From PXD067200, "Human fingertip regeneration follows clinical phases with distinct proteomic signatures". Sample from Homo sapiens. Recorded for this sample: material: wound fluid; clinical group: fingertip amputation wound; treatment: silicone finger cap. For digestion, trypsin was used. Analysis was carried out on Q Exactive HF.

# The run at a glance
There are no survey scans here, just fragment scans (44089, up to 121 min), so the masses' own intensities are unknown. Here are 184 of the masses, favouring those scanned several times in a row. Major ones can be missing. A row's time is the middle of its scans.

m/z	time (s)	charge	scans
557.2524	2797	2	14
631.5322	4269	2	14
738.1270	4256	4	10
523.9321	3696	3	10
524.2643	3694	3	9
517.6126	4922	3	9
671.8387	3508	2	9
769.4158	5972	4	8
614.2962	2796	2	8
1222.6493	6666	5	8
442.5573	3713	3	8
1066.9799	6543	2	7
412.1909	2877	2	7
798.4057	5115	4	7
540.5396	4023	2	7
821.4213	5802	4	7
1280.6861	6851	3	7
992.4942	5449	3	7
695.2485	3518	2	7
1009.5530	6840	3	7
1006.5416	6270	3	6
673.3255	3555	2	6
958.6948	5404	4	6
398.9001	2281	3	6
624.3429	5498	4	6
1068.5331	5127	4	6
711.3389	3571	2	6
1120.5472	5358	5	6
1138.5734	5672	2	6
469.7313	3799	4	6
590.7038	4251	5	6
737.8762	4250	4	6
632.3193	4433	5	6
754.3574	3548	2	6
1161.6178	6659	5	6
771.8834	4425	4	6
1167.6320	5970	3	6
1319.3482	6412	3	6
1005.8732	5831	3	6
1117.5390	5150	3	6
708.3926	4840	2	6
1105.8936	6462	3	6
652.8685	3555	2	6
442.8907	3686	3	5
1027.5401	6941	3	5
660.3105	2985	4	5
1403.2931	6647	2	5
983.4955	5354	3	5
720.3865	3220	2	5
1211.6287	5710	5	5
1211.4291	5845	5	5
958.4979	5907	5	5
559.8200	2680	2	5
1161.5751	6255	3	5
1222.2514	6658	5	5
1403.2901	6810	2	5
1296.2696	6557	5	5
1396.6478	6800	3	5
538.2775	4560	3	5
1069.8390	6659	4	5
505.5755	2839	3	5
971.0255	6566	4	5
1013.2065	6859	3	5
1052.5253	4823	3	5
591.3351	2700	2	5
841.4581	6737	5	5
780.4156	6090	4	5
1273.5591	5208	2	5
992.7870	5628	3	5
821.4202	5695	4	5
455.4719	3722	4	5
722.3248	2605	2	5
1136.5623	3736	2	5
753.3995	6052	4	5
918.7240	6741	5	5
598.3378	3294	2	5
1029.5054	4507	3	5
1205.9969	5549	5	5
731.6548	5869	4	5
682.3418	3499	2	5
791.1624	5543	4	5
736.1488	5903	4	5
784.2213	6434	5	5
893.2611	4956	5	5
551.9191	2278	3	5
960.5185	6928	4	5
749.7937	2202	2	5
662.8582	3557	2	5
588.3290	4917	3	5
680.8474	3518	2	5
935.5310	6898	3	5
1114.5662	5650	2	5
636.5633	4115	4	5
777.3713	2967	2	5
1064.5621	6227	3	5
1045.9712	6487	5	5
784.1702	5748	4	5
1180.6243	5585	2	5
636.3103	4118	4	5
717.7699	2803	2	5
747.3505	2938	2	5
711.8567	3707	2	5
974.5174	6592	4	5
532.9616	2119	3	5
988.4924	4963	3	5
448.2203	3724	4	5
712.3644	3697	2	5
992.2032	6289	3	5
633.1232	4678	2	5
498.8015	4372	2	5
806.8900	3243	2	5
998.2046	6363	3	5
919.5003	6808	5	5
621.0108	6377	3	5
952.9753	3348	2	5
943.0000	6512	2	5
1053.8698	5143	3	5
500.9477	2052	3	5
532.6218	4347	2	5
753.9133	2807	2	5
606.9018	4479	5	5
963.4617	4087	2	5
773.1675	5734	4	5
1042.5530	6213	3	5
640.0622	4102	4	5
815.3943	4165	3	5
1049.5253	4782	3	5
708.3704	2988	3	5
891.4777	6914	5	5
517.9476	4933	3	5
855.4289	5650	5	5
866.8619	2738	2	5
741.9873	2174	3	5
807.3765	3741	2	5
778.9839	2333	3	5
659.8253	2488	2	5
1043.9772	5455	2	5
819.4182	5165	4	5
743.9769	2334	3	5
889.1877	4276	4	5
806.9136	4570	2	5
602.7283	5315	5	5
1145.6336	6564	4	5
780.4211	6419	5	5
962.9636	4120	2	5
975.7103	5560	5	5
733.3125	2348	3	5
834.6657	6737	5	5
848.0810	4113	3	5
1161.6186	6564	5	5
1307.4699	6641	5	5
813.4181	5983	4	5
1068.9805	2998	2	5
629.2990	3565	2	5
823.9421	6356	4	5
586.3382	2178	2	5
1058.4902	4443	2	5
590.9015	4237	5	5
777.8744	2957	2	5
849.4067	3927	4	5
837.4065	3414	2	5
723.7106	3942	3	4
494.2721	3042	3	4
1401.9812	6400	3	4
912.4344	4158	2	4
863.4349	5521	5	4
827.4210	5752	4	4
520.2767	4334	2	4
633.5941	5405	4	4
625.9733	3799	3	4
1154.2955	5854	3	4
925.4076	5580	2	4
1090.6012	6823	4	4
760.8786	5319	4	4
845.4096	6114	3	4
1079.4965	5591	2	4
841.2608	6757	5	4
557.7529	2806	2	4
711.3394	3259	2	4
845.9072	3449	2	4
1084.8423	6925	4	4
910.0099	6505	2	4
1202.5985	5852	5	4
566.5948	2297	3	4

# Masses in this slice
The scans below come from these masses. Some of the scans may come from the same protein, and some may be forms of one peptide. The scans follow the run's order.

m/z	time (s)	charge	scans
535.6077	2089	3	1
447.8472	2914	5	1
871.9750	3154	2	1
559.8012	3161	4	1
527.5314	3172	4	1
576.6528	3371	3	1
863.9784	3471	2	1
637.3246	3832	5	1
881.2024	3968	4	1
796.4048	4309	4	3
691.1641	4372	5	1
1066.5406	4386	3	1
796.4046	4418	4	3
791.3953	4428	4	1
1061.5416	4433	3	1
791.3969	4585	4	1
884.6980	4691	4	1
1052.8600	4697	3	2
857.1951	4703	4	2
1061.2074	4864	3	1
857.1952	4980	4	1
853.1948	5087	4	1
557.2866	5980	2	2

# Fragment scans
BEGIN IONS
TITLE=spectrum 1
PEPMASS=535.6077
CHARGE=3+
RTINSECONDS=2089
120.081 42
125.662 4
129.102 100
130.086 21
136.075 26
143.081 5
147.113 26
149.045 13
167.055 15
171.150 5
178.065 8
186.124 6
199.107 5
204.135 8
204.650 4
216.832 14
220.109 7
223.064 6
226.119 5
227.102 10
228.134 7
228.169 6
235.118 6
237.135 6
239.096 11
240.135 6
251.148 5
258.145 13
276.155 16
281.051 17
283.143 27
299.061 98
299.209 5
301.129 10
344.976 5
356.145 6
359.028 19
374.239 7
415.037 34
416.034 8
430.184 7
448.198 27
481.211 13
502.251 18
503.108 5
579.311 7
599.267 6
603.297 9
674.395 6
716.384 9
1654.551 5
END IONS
Plausible peptides:
1. FYHPEKEDGKLNK: highly likely
Source protein: Complement C3 (C3, P01024)
Fragment annotation:
mz,ion
129.102,y1-H2O
120.081,immonium F
283.143,a2
448.198,b3
147.113,y1
136.075,immonium Y
130.086,y1-NH3
430.184,b3-H2O
374.239,y3
579.311,y10 2+
599.267,internal PEKED
299.209,internal GKL

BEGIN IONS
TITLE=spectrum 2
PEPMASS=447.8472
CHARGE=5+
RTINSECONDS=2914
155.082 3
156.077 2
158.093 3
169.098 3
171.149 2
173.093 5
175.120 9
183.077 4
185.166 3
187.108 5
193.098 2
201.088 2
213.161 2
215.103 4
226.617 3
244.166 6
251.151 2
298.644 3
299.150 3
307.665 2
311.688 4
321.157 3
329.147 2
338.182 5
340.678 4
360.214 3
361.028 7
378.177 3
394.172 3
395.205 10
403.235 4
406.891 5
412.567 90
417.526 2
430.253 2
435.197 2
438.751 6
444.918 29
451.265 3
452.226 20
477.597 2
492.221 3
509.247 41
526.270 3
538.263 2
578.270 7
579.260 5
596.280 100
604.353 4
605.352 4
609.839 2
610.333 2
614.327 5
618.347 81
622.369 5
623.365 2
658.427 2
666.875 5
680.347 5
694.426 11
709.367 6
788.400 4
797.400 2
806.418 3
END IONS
Plausible peptides:
1. KREEAPSLRPAPPPISGGGYR: almost certain
Source protein: Fibrinogen beta chain (FGB, P02675)
Fragment annotation:
mz,ion
596.280,y6
412.567,b11 3+
618.347,b11 2+
509.247,y5
444.918,b12 3+
452.226,y4
395.205,y3
175.120,y1
578.270,y6-H2O
709.367,y7
622.369,internal PSLRPA
338.182,y2
614.327,b5
666.875,b12 2+
173.093,internal EA-CO
183.077,internal EA-H2O
788.400,y8-H2O
158.093,y1-NH3
298.644,y6 2+
492.221,y5-NH3
806.418,y8
169.098,internal AP
321.157,y2-NH3
226.617,y4 2+
378.177,y3-NH3
299.150,b5-NH3 2+
435.197,y4-NH3
201.088,internal EA
609.839,b11-NH3 2+
307.665,b5 2+

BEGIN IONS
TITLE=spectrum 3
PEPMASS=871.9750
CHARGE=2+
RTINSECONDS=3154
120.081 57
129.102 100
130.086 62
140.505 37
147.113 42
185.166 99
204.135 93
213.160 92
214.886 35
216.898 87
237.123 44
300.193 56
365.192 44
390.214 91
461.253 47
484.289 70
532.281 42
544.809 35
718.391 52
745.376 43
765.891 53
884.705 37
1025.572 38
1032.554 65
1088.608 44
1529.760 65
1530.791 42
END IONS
Plausible peptides:
1. VLSPADKTNVK(+58.01)AAWGK: more likely than not
Source protein: Hemoglobin subunit alpha (HBA1, P69905) (or a close relative), if the peptide is right
Fragment annotation:
mz,ion
129.102,y1-H2O
185.166,a2
204.135,y2
213.160,b2
390.214,y3
1032.554,y9
130.086,y1-NH3
300.193,b3
765.891,y14 2+
718.391,y6
461.253,y4
532.281,y5
147.113,y1
1530.791,y14
1025.572,b10

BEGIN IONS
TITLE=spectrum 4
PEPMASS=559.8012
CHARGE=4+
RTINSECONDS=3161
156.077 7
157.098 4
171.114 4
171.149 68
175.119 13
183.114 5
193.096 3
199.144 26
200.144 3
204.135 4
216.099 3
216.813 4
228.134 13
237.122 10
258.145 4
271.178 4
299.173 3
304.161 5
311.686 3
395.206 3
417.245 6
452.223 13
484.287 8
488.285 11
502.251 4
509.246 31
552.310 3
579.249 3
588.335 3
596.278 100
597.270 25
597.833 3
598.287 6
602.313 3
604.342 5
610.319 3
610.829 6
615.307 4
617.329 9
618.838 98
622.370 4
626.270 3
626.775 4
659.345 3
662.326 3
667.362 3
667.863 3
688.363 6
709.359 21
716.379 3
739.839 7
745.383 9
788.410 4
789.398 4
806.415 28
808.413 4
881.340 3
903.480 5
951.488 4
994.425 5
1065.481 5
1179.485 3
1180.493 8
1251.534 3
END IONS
Plausible peptides:
1. KR(+0.98)EEAPSLRPAPPPISGGGYR: about even
Source protein: Fibrinogen beta chain (FGB, P02675), if the peptide is right
Fragment annotation:
mz,ion
596.278,y6
618.838,b11 2+
509.246,y5
806.415,y8
709.359,y7
452.223,y4
175.119,y1
598.287,b5-NH3
903.480,y9
789.398,y8-NH3
615.307,b5
622.370,internal PSLRPA
258.145,internal ISG
788.410,y8-H2O
395.206,y3
610.319,b11-NH3 2+
667.863,b12 2+ isotope
667.362,b12 2+
579.249,y6-NH3

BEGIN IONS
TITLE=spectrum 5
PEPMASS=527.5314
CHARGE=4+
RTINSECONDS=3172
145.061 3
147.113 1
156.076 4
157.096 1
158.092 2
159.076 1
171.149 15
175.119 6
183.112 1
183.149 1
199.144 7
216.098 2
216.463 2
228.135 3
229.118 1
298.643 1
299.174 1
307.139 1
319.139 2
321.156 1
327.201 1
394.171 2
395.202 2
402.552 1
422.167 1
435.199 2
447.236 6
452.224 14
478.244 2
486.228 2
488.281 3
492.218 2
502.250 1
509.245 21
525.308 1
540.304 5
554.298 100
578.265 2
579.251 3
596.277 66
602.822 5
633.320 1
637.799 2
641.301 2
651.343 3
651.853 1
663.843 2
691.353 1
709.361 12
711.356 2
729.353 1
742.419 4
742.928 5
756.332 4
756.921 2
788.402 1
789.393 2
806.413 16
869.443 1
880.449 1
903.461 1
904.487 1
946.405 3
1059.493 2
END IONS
Compared with scan 2, this peptide measures about 128.10 Da lighter. Recurring here: scan 2's y1, y3, y4, y5, y6, y6 2+, y7 and y8. Moved by the same mass, divided by the ion's charge: scan 2's b5 to 486.228 (b4 here), b11 2+ to 554.298 (b10 2+ here), b12 2+ to 602.822 (b11 2+ here).
Plausible peptides:
1. REEAPSLRPAPPPISGGGYR: almost certain
Source protein: Fibrinogen beta chain (FGB, P02675)
Fragment annotation:
mz,ion
554.298,b10 2+
596.277,y6
509.245,y5
806.413,y8
452.224,y4
709.361,y7
175.119,y1
602.822,b11 2+
579.251,y6-NH3
145.061,internal SG
651.343,b12 2+
486.228,b4
435.199,y4-NH3
578.265,y6-H2O
158.092,y1-NH3
395.202,y3
789.393,y8-NH3
492.218,y5-NH3
321.156,y2-NH3
903.461,y9
298.643,y6 2+
691.353,y7-H2O
788.402,y8-H2O

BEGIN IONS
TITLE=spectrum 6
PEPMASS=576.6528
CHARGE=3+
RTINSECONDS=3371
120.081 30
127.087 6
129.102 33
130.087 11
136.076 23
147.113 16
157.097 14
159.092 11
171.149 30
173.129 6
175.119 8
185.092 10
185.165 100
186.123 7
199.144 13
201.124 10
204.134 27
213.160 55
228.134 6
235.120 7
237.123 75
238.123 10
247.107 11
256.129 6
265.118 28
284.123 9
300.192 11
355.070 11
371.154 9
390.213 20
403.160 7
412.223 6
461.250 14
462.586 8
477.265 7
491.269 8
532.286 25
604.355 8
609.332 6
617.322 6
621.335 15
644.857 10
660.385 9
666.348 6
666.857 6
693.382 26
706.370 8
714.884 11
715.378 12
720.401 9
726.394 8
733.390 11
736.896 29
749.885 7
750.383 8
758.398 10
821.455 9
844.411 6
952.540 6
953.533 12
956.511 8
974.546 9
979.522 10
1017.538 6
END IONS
Plausible peptides: unidentified

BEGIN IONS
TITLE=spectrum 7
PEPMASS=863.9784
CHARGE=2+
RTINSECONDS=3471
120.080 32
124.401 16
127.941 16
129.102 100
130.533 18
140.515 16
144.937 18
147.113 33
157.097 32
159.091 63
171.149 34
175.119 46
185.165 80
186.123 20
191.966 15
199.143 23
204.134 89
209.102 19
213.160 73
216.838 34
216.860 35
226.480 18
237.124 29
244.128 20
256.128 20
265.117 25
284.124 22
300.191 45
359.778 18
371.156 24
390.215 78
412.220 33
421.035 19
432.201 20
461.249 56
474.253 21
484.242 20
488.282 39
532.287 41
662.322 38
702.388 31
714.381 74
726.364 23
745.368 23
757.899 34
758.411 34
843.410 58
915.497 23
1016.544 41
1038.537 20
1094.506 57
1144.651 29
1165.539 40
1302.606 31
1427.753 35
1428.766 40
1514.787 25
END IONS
Plausible peptides:
1. VLSPADKTNVK(+42.01)AAWGK: highly likely
Source protein: Hemoglobin subunit alpha (HBA1, P69905) (or a close relative)
Fragment annotation:
mz,ion
129.102,y1-H2O
204.134,y2
185.165,a2
390.215,y3
714.381,y13 2+
213.160,b2
159.091,immonium W
461.249,y4
300.191,b3
532.287,y5
1016.544,y9
1428.766,y13 isotope
1427.753,y13
757.899,y14 2+
147.113,y1
412.220,internal PADK
702.388,y6
1144.651,y10
1514.787,y14
371.156,internal SPAD
915.497,y8
284.124,internal PAD
256.128,internal SPA
244.128,internal DK
186.123,y2-H2O

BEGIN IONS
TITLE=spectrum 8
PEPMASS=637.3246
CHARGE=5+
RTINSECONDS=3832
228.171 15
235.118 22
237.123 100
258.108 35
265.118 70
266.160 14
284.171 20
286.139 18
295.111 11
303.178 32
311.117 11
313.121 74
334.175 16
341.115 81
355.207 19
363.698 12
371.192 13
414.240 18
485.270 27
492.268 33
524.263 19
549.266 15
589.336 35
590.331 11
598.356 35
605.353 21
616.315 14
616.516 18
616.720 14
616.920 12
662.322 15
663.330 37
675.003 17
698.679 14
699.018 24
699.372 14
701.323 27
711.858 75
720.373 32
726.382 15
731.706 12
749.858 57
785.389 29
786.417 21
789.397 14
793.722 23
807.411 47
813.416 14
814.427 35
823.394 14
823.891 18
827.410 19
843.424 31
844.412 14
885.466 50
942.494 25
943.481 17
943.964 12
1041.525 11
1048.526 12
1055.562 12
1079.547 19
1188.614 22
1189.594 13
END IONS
Plausible peptides: no peptide assigned

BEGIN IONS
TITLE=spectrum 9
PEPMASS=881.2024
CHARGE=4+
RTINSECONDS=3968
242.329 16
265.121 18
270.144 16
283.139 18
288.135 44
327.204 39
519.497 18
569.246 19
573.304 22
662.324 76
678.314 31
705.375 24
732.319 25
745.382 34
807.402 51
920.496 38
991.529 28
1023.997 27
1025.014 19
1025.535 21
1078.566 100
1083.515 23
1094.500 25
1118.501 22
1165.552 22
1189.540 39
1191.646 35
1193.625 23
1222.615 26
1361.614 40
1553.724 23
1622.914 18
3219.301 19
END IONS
Plausible peptides:
1. GHGKKVADALTNAVAHVDDM(+15.99)PNALSALSDLHAHK as its M+2 isotope: about even
2. GHGKKVADALTN(+0.98)AVAHVDDM(+15.99)PNALSALSDLHAHK as its M+1 isotope: less likely
A deamidated peptide is hard to tell from a heavier isotope of the unmodified one.
Source protein: Hemoglobin subunit alpha (HBA1, P69905) (or a close relative), if the peptide is right
Fragment annotation for the leading candidate:
mz,ion
1078.566,y10
807.402,y7
920.496,y8
1191.646,y11
991.529,y9
1023.997,b20 2+
283.139,internal PNA

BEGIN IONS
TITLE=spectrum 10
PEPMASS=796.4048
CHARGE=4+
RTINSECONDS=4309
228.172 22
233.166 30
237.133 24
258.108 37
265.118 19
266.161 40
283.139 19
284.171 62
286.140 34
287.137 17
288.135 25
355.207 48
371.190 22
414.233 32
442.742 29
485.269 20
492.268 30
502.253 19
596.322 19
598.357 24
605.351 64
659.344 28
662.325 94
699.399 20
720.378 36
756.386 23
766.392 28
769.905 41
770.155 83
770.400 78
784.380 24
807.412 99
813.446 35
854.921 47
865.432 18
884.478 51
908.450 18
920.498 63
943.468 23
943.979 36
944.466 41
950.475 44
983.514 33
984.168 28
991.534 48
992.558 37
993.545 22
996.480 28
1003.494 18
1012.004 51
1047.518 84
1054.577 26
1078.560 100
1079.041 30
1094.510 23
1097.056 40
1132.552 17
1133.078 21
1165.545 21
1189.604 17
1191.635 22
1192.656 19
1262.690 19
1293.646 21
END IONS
Plausible peptides: unidentified

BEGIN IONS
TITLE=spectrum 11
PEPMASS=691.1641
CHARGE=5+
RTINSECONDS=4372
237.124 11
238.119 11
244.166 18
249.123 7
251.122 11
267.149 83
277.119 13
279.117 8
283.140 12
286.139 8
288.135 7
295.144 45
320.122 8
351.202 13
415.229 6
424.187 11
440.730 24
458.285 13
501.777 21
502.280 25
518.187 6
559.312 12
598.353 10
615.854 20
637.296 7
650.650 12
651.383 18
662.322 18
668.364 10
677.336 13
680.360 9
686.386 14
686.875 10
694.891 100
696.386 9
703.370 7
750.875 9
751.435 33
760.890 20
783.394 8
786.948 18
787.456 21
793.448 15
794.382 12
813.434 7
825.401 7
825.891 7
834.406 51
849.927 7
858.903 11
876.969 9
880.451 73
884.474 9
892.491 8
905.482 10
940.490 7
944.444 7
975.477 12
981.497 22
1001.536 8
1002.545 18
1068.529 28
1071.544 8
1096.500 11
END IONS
Plausible peptides: no peptide assigned

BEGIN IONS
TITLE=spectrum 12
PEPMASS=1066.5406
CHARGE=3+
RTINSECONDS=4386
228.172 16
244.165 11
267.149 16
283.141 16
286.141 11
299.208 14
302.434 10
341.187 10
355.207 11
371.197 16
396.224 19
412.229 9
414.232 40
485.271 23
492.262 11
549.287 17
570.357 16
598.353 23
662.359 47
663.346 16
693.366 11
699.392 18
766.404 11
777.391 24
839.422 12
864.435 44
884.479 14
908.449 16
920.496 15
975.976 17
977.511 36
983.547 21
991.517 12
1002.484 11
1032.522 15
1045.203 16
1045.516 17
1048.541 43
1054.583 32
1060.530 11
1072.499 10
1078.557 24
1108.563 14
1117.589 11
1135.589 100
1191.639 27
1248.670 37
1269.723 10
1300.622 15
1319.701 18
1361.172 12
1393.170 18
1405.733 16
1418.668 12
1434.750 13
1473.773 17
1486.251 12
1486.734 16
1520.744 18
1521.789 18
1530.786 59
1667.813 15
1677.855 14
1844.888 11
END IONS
Plausible peptides:
1. KVADALTNAVAHVDDM(+15.99)PNALSALSDLHAH(+57.02)K: about even
2. KVADALTNAVAHVDDM(+15.99)PNALSALSDLH(+57.02)AHK: less likely
Too few site-determining ions to place the modification firmly.
Source protein: Hemoglobin subunit alpha (HBA1, P69905) (or a close relative), if the peptide is right
Fragment annotation for the leading candidate:
mz,ion
1135.589,y10
1530.786,y14
662.359,y5
864.435,y7
1048.541,y9
414.232,b4
1248.670,y11
977.511,y8
1054.583,b11
1191.639,b12
777.391,y6
485.271,b5
598.353,b6
983.547,b10
396.224,b4-H2O
1520.744,b15
1319.701,y12
699.392,b7
549.287,y4
1045.203,parent-CH4SO 3+
570.357,a6
228.172,b2
283.141,internal PNA
1405.733,b14
1667.813,b16
1300.622,y24 2+
1677.855,y15
299.208,b3
884.479,b9
839.422,y15 2+
286.141,internal VAD
1060.530,parent-H2O 3+
1117.589,y10-H2O
341.187,y2
1072.499,y19 2+
412.229,y3

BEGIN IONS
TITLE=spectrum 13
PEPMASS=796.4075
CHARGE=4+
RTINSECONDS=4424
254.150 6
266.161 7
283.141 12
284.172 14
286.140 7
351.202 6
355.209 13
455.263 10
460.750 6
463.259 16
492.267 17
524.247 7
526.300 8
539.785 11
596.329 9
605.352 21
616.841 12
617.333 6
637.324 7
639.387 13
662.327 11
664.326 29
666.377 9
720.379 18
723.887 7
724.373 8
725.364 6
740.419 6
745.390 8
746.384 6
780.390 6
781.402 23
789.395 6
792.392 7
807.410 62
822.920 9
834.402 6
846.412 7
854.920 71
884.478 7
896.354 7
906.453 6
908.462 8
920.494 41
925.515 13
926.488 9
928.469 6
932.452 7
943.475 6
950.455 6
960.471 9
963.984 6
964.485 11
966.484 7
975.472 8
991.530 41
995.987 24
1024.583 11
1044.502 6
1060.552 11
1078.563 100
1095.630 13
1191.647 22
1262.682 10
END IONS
Plausible peptides:
1. (+42.01)-KVADALTNAVAHVDDM(+15.99)PNALSALSDLHAHK: less likely
2. (+42.01)-KVADALTNAVAHVDDMP(+15.99)NALSALSDLHAHK: less likely
3. K(+42.01)VADALTNAVAHVDDM(+15.99)PNALSALSDLHAHK: less likely
Too few site-determining ions to place the modification firmly.
Source protein: Hemoglobin subunit alpha (HBA1, P69905) (or a close relative), if the peptide is right
Fragment annotation for the leading candidate:
mz,ion
1078.563,y10
807.410,y7
991.530,y9
920.494,y8
1191.647,y11
605.352,y5
720.379,y6
492.267,y4
284.172,y2
355.209,y3
283.141,internal PNA
1060.552,y10-H2O
539.785,y10 2+
1262.682,y12
596.329,y11 2+
926.488,b9
724.373,b14 2+
975.472,y18 2+
266.161,y2-H2O
286.140,internal VAD
846.412,b16-H2O 2+
789.395,y7-H2O
460.750,y8 2+
617.333,b12 2+
1044.502,b20-NH3 2+
943.475,b27 3+

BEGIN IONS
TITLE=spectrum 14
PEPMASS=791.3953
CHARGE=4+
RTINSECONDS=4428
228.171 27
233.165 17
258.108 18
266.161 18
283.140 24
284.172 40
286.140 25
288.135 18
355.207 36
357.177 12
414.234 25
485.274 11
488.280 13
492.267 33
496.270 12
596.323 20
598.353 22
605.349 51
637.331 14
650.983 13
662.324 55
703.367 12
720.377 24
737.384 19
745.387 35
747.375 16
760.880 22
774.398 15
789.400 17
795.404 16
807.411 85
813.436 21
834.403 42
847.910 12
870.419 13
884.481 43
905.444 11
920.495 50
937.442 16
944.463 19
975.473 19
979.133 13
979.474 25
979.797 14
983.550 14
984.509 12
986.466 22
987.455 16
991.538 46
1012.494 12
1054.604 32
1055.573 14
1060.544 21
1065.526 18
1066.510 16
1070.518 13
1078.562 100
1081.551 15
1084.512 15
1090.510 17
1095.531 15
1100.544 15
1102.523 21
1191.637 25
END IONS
Plausible peptides: no peptide assigned

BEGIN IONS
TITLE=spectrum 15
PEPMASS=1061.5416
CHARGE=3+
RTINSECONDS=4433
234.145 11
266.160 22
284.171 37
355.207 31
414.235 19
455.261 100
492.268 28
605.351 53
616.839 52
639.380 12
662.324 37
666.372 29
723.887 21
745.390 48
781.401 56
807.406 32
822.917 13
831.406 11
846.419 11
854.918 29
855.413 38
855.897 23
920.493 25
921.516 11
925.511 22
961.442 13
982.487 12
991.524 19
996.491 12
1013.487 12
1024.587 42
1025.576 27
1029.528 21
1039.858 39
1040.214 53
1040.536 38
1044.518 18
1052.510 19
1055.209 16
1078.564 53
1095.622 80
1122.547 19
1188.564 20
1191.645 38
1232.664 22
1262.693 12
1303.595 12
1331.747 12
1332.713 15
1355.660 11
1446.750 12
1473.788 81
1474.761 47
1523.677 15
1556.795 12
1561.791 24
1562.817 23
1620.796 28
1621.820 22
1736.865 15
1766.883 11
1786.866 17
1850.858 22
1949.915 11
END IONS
Plausible peptides:
1. (+42.01)-KVADALTNAVAHVDDM(+15.99)PNALSALSDLHAHK: about even
Source protein: Hemoglobin subunit alpha (HBA1, P69905) (or a close relative), if the peptide is right
Fragment annotation:
mz,ion
1473.788,y14
1078.564,y10
605.351,y5
855.413,b16 2+
1191.645,y11
284.171,y2
807.406,y7
355.207,y3
1620.796,y15
492.268,y4
1025.576,b10
920.493,y8
1850.858,y17
266.160,y2-H2O
991.524,y9
1044.518,b20-NH3 2+
1786.866,y17-CH4SO
1332.713,b13
1262.693,y12
996.491,b19 2+
846.419,b16-H2O 2+
1949.915,y18
1355.660,y26-NH3 2+

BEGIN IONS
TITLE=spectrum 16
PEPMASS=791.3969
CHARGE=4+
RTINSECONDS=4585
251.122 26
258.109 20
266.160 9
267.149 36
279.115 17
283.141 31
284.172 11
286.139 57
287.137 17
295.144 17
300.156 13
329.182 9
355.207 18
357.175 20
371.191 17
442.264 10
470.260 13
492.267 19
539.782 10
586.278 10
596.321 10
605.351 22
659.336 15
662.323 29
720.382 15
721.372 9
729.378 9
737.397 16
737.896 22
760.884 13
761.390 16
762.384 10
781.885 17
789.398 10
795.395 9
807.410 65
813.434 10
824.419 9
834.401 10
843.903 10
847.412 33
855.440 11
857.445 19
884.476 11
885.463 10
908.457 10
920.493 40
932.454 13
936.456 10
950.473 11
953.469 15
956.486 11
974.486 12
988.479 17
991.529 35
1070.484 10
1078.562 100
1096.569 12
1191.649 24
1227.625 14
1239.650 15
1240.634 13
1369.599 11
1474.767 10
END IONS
Plausible peptides:
1. KVADALTNAVAHVDDM(+15.99)PNALSALSDLHAHK plus a sodium ion in place of a proton (+21.982 Da), site not determined: less likely
Source protein: Hemoglobin subunit alpha (HBA1, P69905) (or a close relative), if the peptide is right
Fragment annotation:
mz,ion
1078.562,y10
807.410,y7
286.139,internal VAD
920.493,y8
267.149,y2-NH3
991.529,y9
283.141,internal PNA
1191.649,b12
737.896,y14 2+ isotope
605.351,y5
357.175,internal VADA
258.109,internal ADA
492.267,y4
355.207,y3
371.191,internal ADAL
737.397,y14 2+
720.382,y6
300.156,internal DAL
884.476,b9
284.172,y2
789.398,y7-H2O
539.782,y10 2+
596.321,b12 2+
813.434,b8
266.160,y2-H2O
329.182,internal LTN

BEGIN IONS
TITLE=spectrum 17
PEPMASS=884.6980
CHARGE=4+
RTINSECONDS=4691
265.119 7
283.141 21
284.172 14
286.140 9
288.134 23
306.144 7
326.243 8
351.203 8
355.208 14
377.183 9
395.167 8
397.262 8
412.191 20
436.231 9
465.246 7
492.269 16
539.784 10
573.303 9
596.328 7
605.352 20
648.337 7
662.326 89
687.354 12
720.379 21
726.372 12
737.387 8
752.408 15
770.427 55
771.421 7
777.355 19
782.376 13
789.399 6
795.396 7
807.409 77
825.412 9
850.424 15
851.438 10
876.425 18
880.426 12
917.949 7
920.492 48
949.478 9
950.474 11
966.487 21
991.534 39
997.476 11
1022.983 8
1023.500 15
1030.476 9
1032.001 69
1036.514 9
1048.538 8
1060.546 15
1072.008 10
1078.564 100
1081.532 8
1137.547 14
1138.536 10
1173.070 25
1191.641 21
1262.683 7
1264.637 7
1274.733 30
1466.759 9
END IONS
Plausible peptides: unidentified

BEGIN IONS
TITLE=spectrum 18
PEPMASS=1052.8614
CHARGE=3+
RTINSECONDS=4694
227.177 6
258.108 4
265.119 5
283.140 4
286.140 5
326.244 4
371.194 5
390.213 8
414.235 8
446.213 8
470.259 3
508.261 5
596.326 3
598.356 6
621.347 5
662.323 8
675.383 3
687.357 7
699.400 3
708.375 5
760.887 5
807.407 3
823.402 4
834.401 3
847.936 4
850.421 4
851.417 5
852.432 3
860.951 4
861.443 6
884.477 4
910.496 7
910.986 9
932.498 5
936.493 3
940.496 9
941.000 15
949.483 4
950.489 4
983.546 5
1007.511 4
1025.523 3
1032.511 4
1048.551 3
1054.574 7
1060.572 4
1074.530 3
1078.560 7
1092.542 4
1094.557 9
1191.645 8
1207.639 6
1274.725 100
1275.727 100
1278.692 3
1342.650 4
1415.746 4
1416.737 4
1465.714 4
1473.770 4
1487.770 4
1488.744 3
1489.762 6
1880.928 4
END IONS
Plausible peptides:
1. KVADALTNAVAHVDDM(+15.99)PNALSALSDLHAH(+15.99)K: more likely than not
2. KVADALTNAVAHVDDM(+15.99)PNALSALSDLH(+15.99)AHK: less likely
Too few site-determining ions to place the modification firmly.
Source protein: Hemoglobin subunit alpha (HBA1, P69905) (or a close relative), if the peptide is right
Fragment annotation for the leading candidate:
mz,ion
1094.557,y10
414.235,b4
1191.645,b12
1054.574,b11
1489.762,y14
1207.639,y11
598.356,b6
983.546,b10
508.261,y4
621.347,y5
760.887,b15 2+
1007.511,y9
283.140,y2-NH3
823.402,y7
884.477,b9
834.401,b16 2+
936.493,y8
596.326,b12 2+
699.400,b7
1278.692,y12

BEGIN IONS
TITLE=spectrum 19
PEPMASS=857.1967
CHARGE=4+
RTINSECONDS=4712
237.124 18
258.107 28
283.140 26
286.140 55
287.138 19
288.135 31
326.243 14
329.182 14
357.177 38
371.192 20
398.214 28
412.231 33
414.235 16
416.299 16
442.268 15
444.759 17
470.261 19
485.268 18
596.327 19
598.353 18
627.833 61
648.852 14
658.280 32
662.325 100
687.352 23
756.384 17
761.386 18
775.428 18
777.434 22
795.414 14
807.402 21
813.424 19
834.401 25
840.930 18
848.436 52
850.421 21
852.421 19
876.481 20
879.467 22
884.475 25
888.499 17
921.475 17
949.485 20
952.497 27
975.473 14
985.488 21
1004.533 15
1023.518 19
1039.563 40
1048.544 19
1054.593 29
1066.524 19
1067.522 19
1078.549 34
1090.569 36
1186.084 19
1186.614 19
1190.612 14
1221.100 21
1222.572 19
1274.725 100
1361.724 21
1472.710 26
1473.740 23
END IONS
Plausible peptides:
1. KVADALTNAVAHVDDM(+15.99)PNALSALSDLH(+15.99)AHKLR: less likely
2. KVADALTNAVAHVDDM(+15.99)PNALSALSDLHAH(+15.99)KLR: less likely
Too few site-determining ions to place the modification firmly.
Source protein: Hemoglobin subunit alpha (HBA1, P69905) (or a close relative), if the peptide is right
Fragment annotation for the leading candidate:
mz,ion
1054.593,b11
398.214,b8-H2O 2+
834.401,b16 2+
884.475,b9
777.434,y6
1023.518,b20-NH3 2+
1186.614,y21 2+
1066.524,b21-H2O 2+
596.327,b12 2+
598.353,b6
485.268,b5
416.299,y3
414.235,b4
975.473,b19 2+

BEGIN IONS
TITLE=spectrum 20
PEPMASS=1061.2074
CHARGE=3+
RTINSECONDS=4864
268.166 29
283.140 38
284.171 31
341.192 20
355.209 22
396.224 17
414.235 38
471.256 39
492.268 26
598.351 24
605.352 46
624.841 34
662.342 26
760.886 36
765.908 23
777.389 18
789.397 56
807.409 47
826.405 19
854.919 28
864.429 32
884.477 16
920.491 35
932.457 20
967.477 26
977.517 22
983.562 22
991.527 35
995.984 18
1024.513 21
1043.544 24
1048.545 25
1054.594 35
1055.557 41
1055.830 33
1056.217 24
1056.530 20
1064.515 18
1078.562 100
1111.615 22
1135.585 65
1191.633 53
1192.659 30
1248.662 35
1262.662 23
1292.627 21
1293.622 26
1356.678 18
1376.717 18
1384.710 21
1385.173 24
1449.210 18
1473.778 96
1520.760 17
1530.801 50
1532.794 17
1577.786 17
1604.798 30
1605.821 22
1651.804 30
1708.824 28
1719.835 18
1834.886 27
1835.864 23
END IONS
Plausible peptides:
1. KVADALTNAVAH(+57.02)VDDMPNALSALSDLHAHK: more likely than not
Source protein: Hemoglobin subunit alpha (HBA1, P69905) (or a close relative), if the peptide is right
Fragment annotation:
mz,ion
1078.562,y10
1473.778,y14
789.397,b15 2+
1191.633,y11
807.409,y7
605.352,y5
283.140,internal PNA
414.235,b4
920.491,y8
1054.594,b11
1248.662,b12
991.527,y9
624.841,b12 2+
284.171,y2
1604.798,y15
854.919,b16 2+
1708.824,b16
1834.886,y17
492.268,y4
967.477,y18 2+
598.351,b6
1262.662,y12
983.562,b10
355.209,y3
1384.710,y26 2+
1292.627,y24 2+
1376.717,y13
1064.515,y19 2+
995.984,b19 2+
1719.835,y16
1577.786,b15
396.224,b4-H2O
884.477,b9

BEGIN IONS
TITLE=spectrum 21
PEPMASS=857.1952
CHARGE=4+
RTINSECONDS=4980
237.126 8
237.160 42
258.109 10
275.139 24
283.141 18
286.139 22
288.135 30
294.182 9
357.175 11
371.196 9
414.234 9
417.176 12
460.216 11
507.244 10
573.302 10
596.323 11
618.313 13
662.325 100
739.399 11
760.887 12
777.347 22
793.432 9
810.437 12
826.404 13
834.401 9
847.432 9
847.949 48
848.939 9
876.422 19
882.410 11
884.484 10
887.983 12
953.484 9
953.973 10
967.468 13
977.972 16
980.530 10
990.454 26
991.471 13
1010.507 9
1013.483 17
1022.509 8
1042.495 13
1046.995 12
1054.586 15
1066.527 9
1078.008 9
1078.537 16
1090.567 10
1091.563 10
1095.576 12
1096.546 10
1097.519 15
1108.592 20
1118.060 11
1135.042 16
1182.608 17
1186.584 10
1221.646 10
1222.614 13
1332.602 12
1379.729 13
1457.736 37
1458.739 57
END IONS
Plausible peptides:
1. KVADALTNAVAHVDDMPNALSALSDLH(+15.99)AH(+15.99)KLR: about even
Source protein: Hemoglobin subunit alpha (HBA1, P69905) (or a close relative), if the peptide is right
Fragment annotation:
mz,ion
1108.592,y9
1054.586,b11
1379.729,y12
967.468,b19 2+
826.404,b16 2+
887.983,y16 2+
760.887,b15 2+
1118.060,y20 2+
596.323,b12 2+
1186.584,y21 2+
1221.646,y10
1091.563,y9-NH3
884.484,b9
1090.567,y9-H2O
953.484,y17 2+
414.234,b4
793.432,y6

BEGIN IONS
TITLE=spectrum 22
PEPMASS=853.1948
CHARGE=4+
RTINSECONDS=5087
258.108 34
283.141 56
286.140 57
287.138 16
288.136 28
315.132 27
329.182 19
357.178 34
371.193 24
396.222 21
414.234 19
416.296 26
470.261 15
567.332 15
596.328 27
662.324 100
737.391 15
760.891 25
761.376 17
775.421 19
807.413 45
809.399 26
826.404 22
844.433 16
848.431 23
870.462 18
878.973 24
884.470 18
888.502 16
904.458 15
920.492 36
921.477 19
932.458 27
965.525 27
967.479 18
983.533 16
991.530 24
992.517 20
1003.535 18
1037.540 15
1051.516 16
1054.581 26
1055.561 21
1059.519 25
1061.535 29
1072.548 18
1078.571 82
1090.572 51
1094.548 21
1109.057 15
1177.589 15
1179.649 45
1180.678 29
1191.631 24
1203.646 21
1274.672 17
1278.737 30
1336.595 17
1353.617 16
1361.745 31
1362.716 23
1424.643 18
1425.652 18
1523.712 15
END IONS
Plausible peptides:
1. KVADALTNAVAHVDDMPNALSALSDLH(+15.99)AHKLR: less likely
2. KVADALTNAVAHVDDMPNALSALSDLHAH(+15.99)KLR: less likely
3. KVADALTNAVAHVDDM(+15.99)PNALSALSDLHAHKLR: less likely
Too few site-determining ions to place the modification firmly.
Source protein: Hemoglobin subunit alpha (HBA1, P69905) (or a close relative), if the peptide is right
Fragment annotation for the leading candidate:
mz,ion
286.140,internal VAD
283.141,internal PNA
258.108,internal ADA
357.178,internal VADA
1061.535,y30 3+
596.328,b12 2+
965.525,b10-H2O
1054.581,b11
416.296,y3
760.891,b15 2+
1191.631,b12
371.193,internal ADAL
826.404,b16 2+
396.222,b4-H2O
1094.548,y31 3+
329.182,internal LTN
414.234,b4
884.470,b9
967.479,b19 2+
983.533,b10
1051.516,y19-H2O 2+
904.458,y25 3+

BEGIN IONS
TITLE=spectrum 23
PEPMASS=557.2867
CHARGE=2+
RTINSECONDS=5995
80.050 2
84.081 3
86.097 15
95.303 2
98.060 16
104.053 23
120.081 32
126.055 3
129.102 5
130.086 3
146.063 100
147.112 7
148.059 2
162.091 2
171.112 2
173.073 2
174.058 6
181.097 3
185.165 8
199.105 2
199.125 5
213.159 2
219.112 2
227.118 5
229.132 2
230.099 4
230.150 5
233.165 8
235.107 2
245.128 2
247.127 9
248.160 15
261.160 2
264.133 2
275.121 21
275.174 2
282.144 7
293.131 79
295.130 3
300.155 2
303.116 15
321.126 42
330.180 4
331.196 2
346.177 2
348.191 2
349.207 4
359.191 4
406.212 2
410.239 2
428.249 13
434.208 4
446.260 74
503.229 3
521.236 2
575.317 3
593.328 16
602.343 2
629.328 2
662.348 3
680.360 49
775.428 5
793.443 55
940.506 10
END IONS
Plausible peptides:
1. (+26.02)-M(+15.99)FLSFPTTK: highly likely
Source protein: Hemoglobin subunit alpha (HBA1, P69905) (or a close relative)
Fragment annotation:
mz,ion
146.063,a1
293.131,a2
446.260,y4
793.443,y7
680.360,y6
321.126,b2
120.081,immonium F
104.053,immonium M
593.328,y5
248.160,y2
303.116,b2-H2O
86.097,immonium L/I
428.249,y4-H2O
940.506,y8
233.165,internal FL-CO
282.144,internal PTT-H2O
147.112,y1
174.058,b1
230.150,y2-H2O
775.428,y7-H2O
129.102,y1-H2O
349.207,y3
330.180,internal FLS-H2O
434.208,b3
575.317,y5-H2O
181.097,internal PT-H2O
503.229,b4-H2O
662.348,y6-H2O
84.081,immonium K-NH3
130.086,y1-NH3
261.160,internal FL
406.212,a3
199.105,internal PT
245.128,internal FP
300.155,internal PTT
171.112,internal PT-CO
521.236,b4
346.177,internal FPT
235.107,internal SF
331.196,y3-H2O
348.191,internal FLS

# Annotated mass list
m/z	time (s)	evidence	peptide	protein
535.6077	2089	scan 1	FYHPEKEDGKLNK	C3
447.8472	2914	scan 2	KREEAPSLRPAPPPISGGGYR	FGB
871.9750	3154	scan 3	VLSPADKTNVK(+58.01)AAWGK (uncertain)	HBA1 (or a close relative), if the peptide is right
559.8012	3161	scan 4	KR(+0.98)EEAPSLRPAPPPISGGGYR (only a guess)	FGB, if the peptide is right
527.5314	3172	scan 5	REEAPSLRPAPPPISGGGYR	FGB
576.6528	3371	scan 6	no label	-
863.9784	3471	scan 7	VLSPADKTNVK(+42.01)AAWGK	HBA1 (or a close relative)
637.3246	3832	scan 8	no label	-
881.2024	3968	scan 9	GHGKKVADALTNAVAHVDDM(+15.99)PNALSALSDLHAHK as its M+2 isotope (only a guess)	HBA1 (or a close relative), if the peptide is right
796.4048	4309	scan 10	no label	-
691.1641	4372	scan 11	no label	-
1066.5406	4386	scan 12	KVADALTNAVAHVDDM(+15.99)PNALSALSDLHAH(+57.02)K (uncertain)	HBA1 (or a close relative), if the peptide is right
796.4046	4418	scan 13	(+42.01)-KVADALTNAVAHVDDM(+15.99)PNALSALSDLHAHK (only a guess)	HBA1 (or a close relative), if the peptide is right
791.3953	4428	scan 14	no label	-
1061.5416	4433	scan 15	(+42.01)-KVADALTNAVAHVDDM(+15.99)PNALSALSDLHAHK (only a guess)	HBA1 (or a close relative), if the peptide is right
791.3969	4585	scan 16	KVADALTNAVAHVDDM(+15.99)PNALSALSDLHAHK plus a sodium ion in place of a proton (+21.982 Da), site not determined (only a guess)	HBA1 (or a close relative), if the peptide is right
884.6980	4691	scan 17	no label	-
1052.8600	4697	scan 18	KVADALTNAVAHVDDM(+15.99)PNALSALSDLHAH(+15.99)K (uncertain)	HBA1 (or a close relative), if the peptide is right
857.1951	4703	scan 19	KVADALTNAVAHVDDM(+15.99)PNALSALSDLH(+15.99)AHKLR (only a guess)	HBA1 (or a close relative), if the peptide is right
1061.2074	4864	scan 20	KVADALTNAVAH(+57.02)VDDMPNALSALSDLHAHK (uncertain)	HBA1 (or a close relative), if the peptide is right
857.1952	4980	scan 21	KVADALTNAVAHVDDMPNALSALSDLH(+15.99)AH(+15.99)KLR (only a guess)	HBA1 (or a close relative), if the peptide is right
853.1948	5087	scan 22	KVADALTNAVAHVDDMPNALSALSDLH(+15.99)AHKLR (only a guess)	HBA1 (or a close relative), if the peptide is right
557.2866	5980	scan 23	(+26.02)-M(+15.99)FLSFPTTK	HBA1 (or a close relative)

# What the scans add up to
- Scans 2 and 5: 2 peptides of Fibrinogen beta chain (FGB, P02675). These scans cover residues 52-72 of its 491 residues. Scan 4 may belong here too.
- Scans 7 and 23: 2 peptides of Hemoglobin subunit alpha (HBA1, P69905). These scans cover residues 2-17 and 33-41 of its 142 residues. Scans 3, 9, 12, 13, 15, 16, 18, 19, 20, 21 and 22 may belong here too.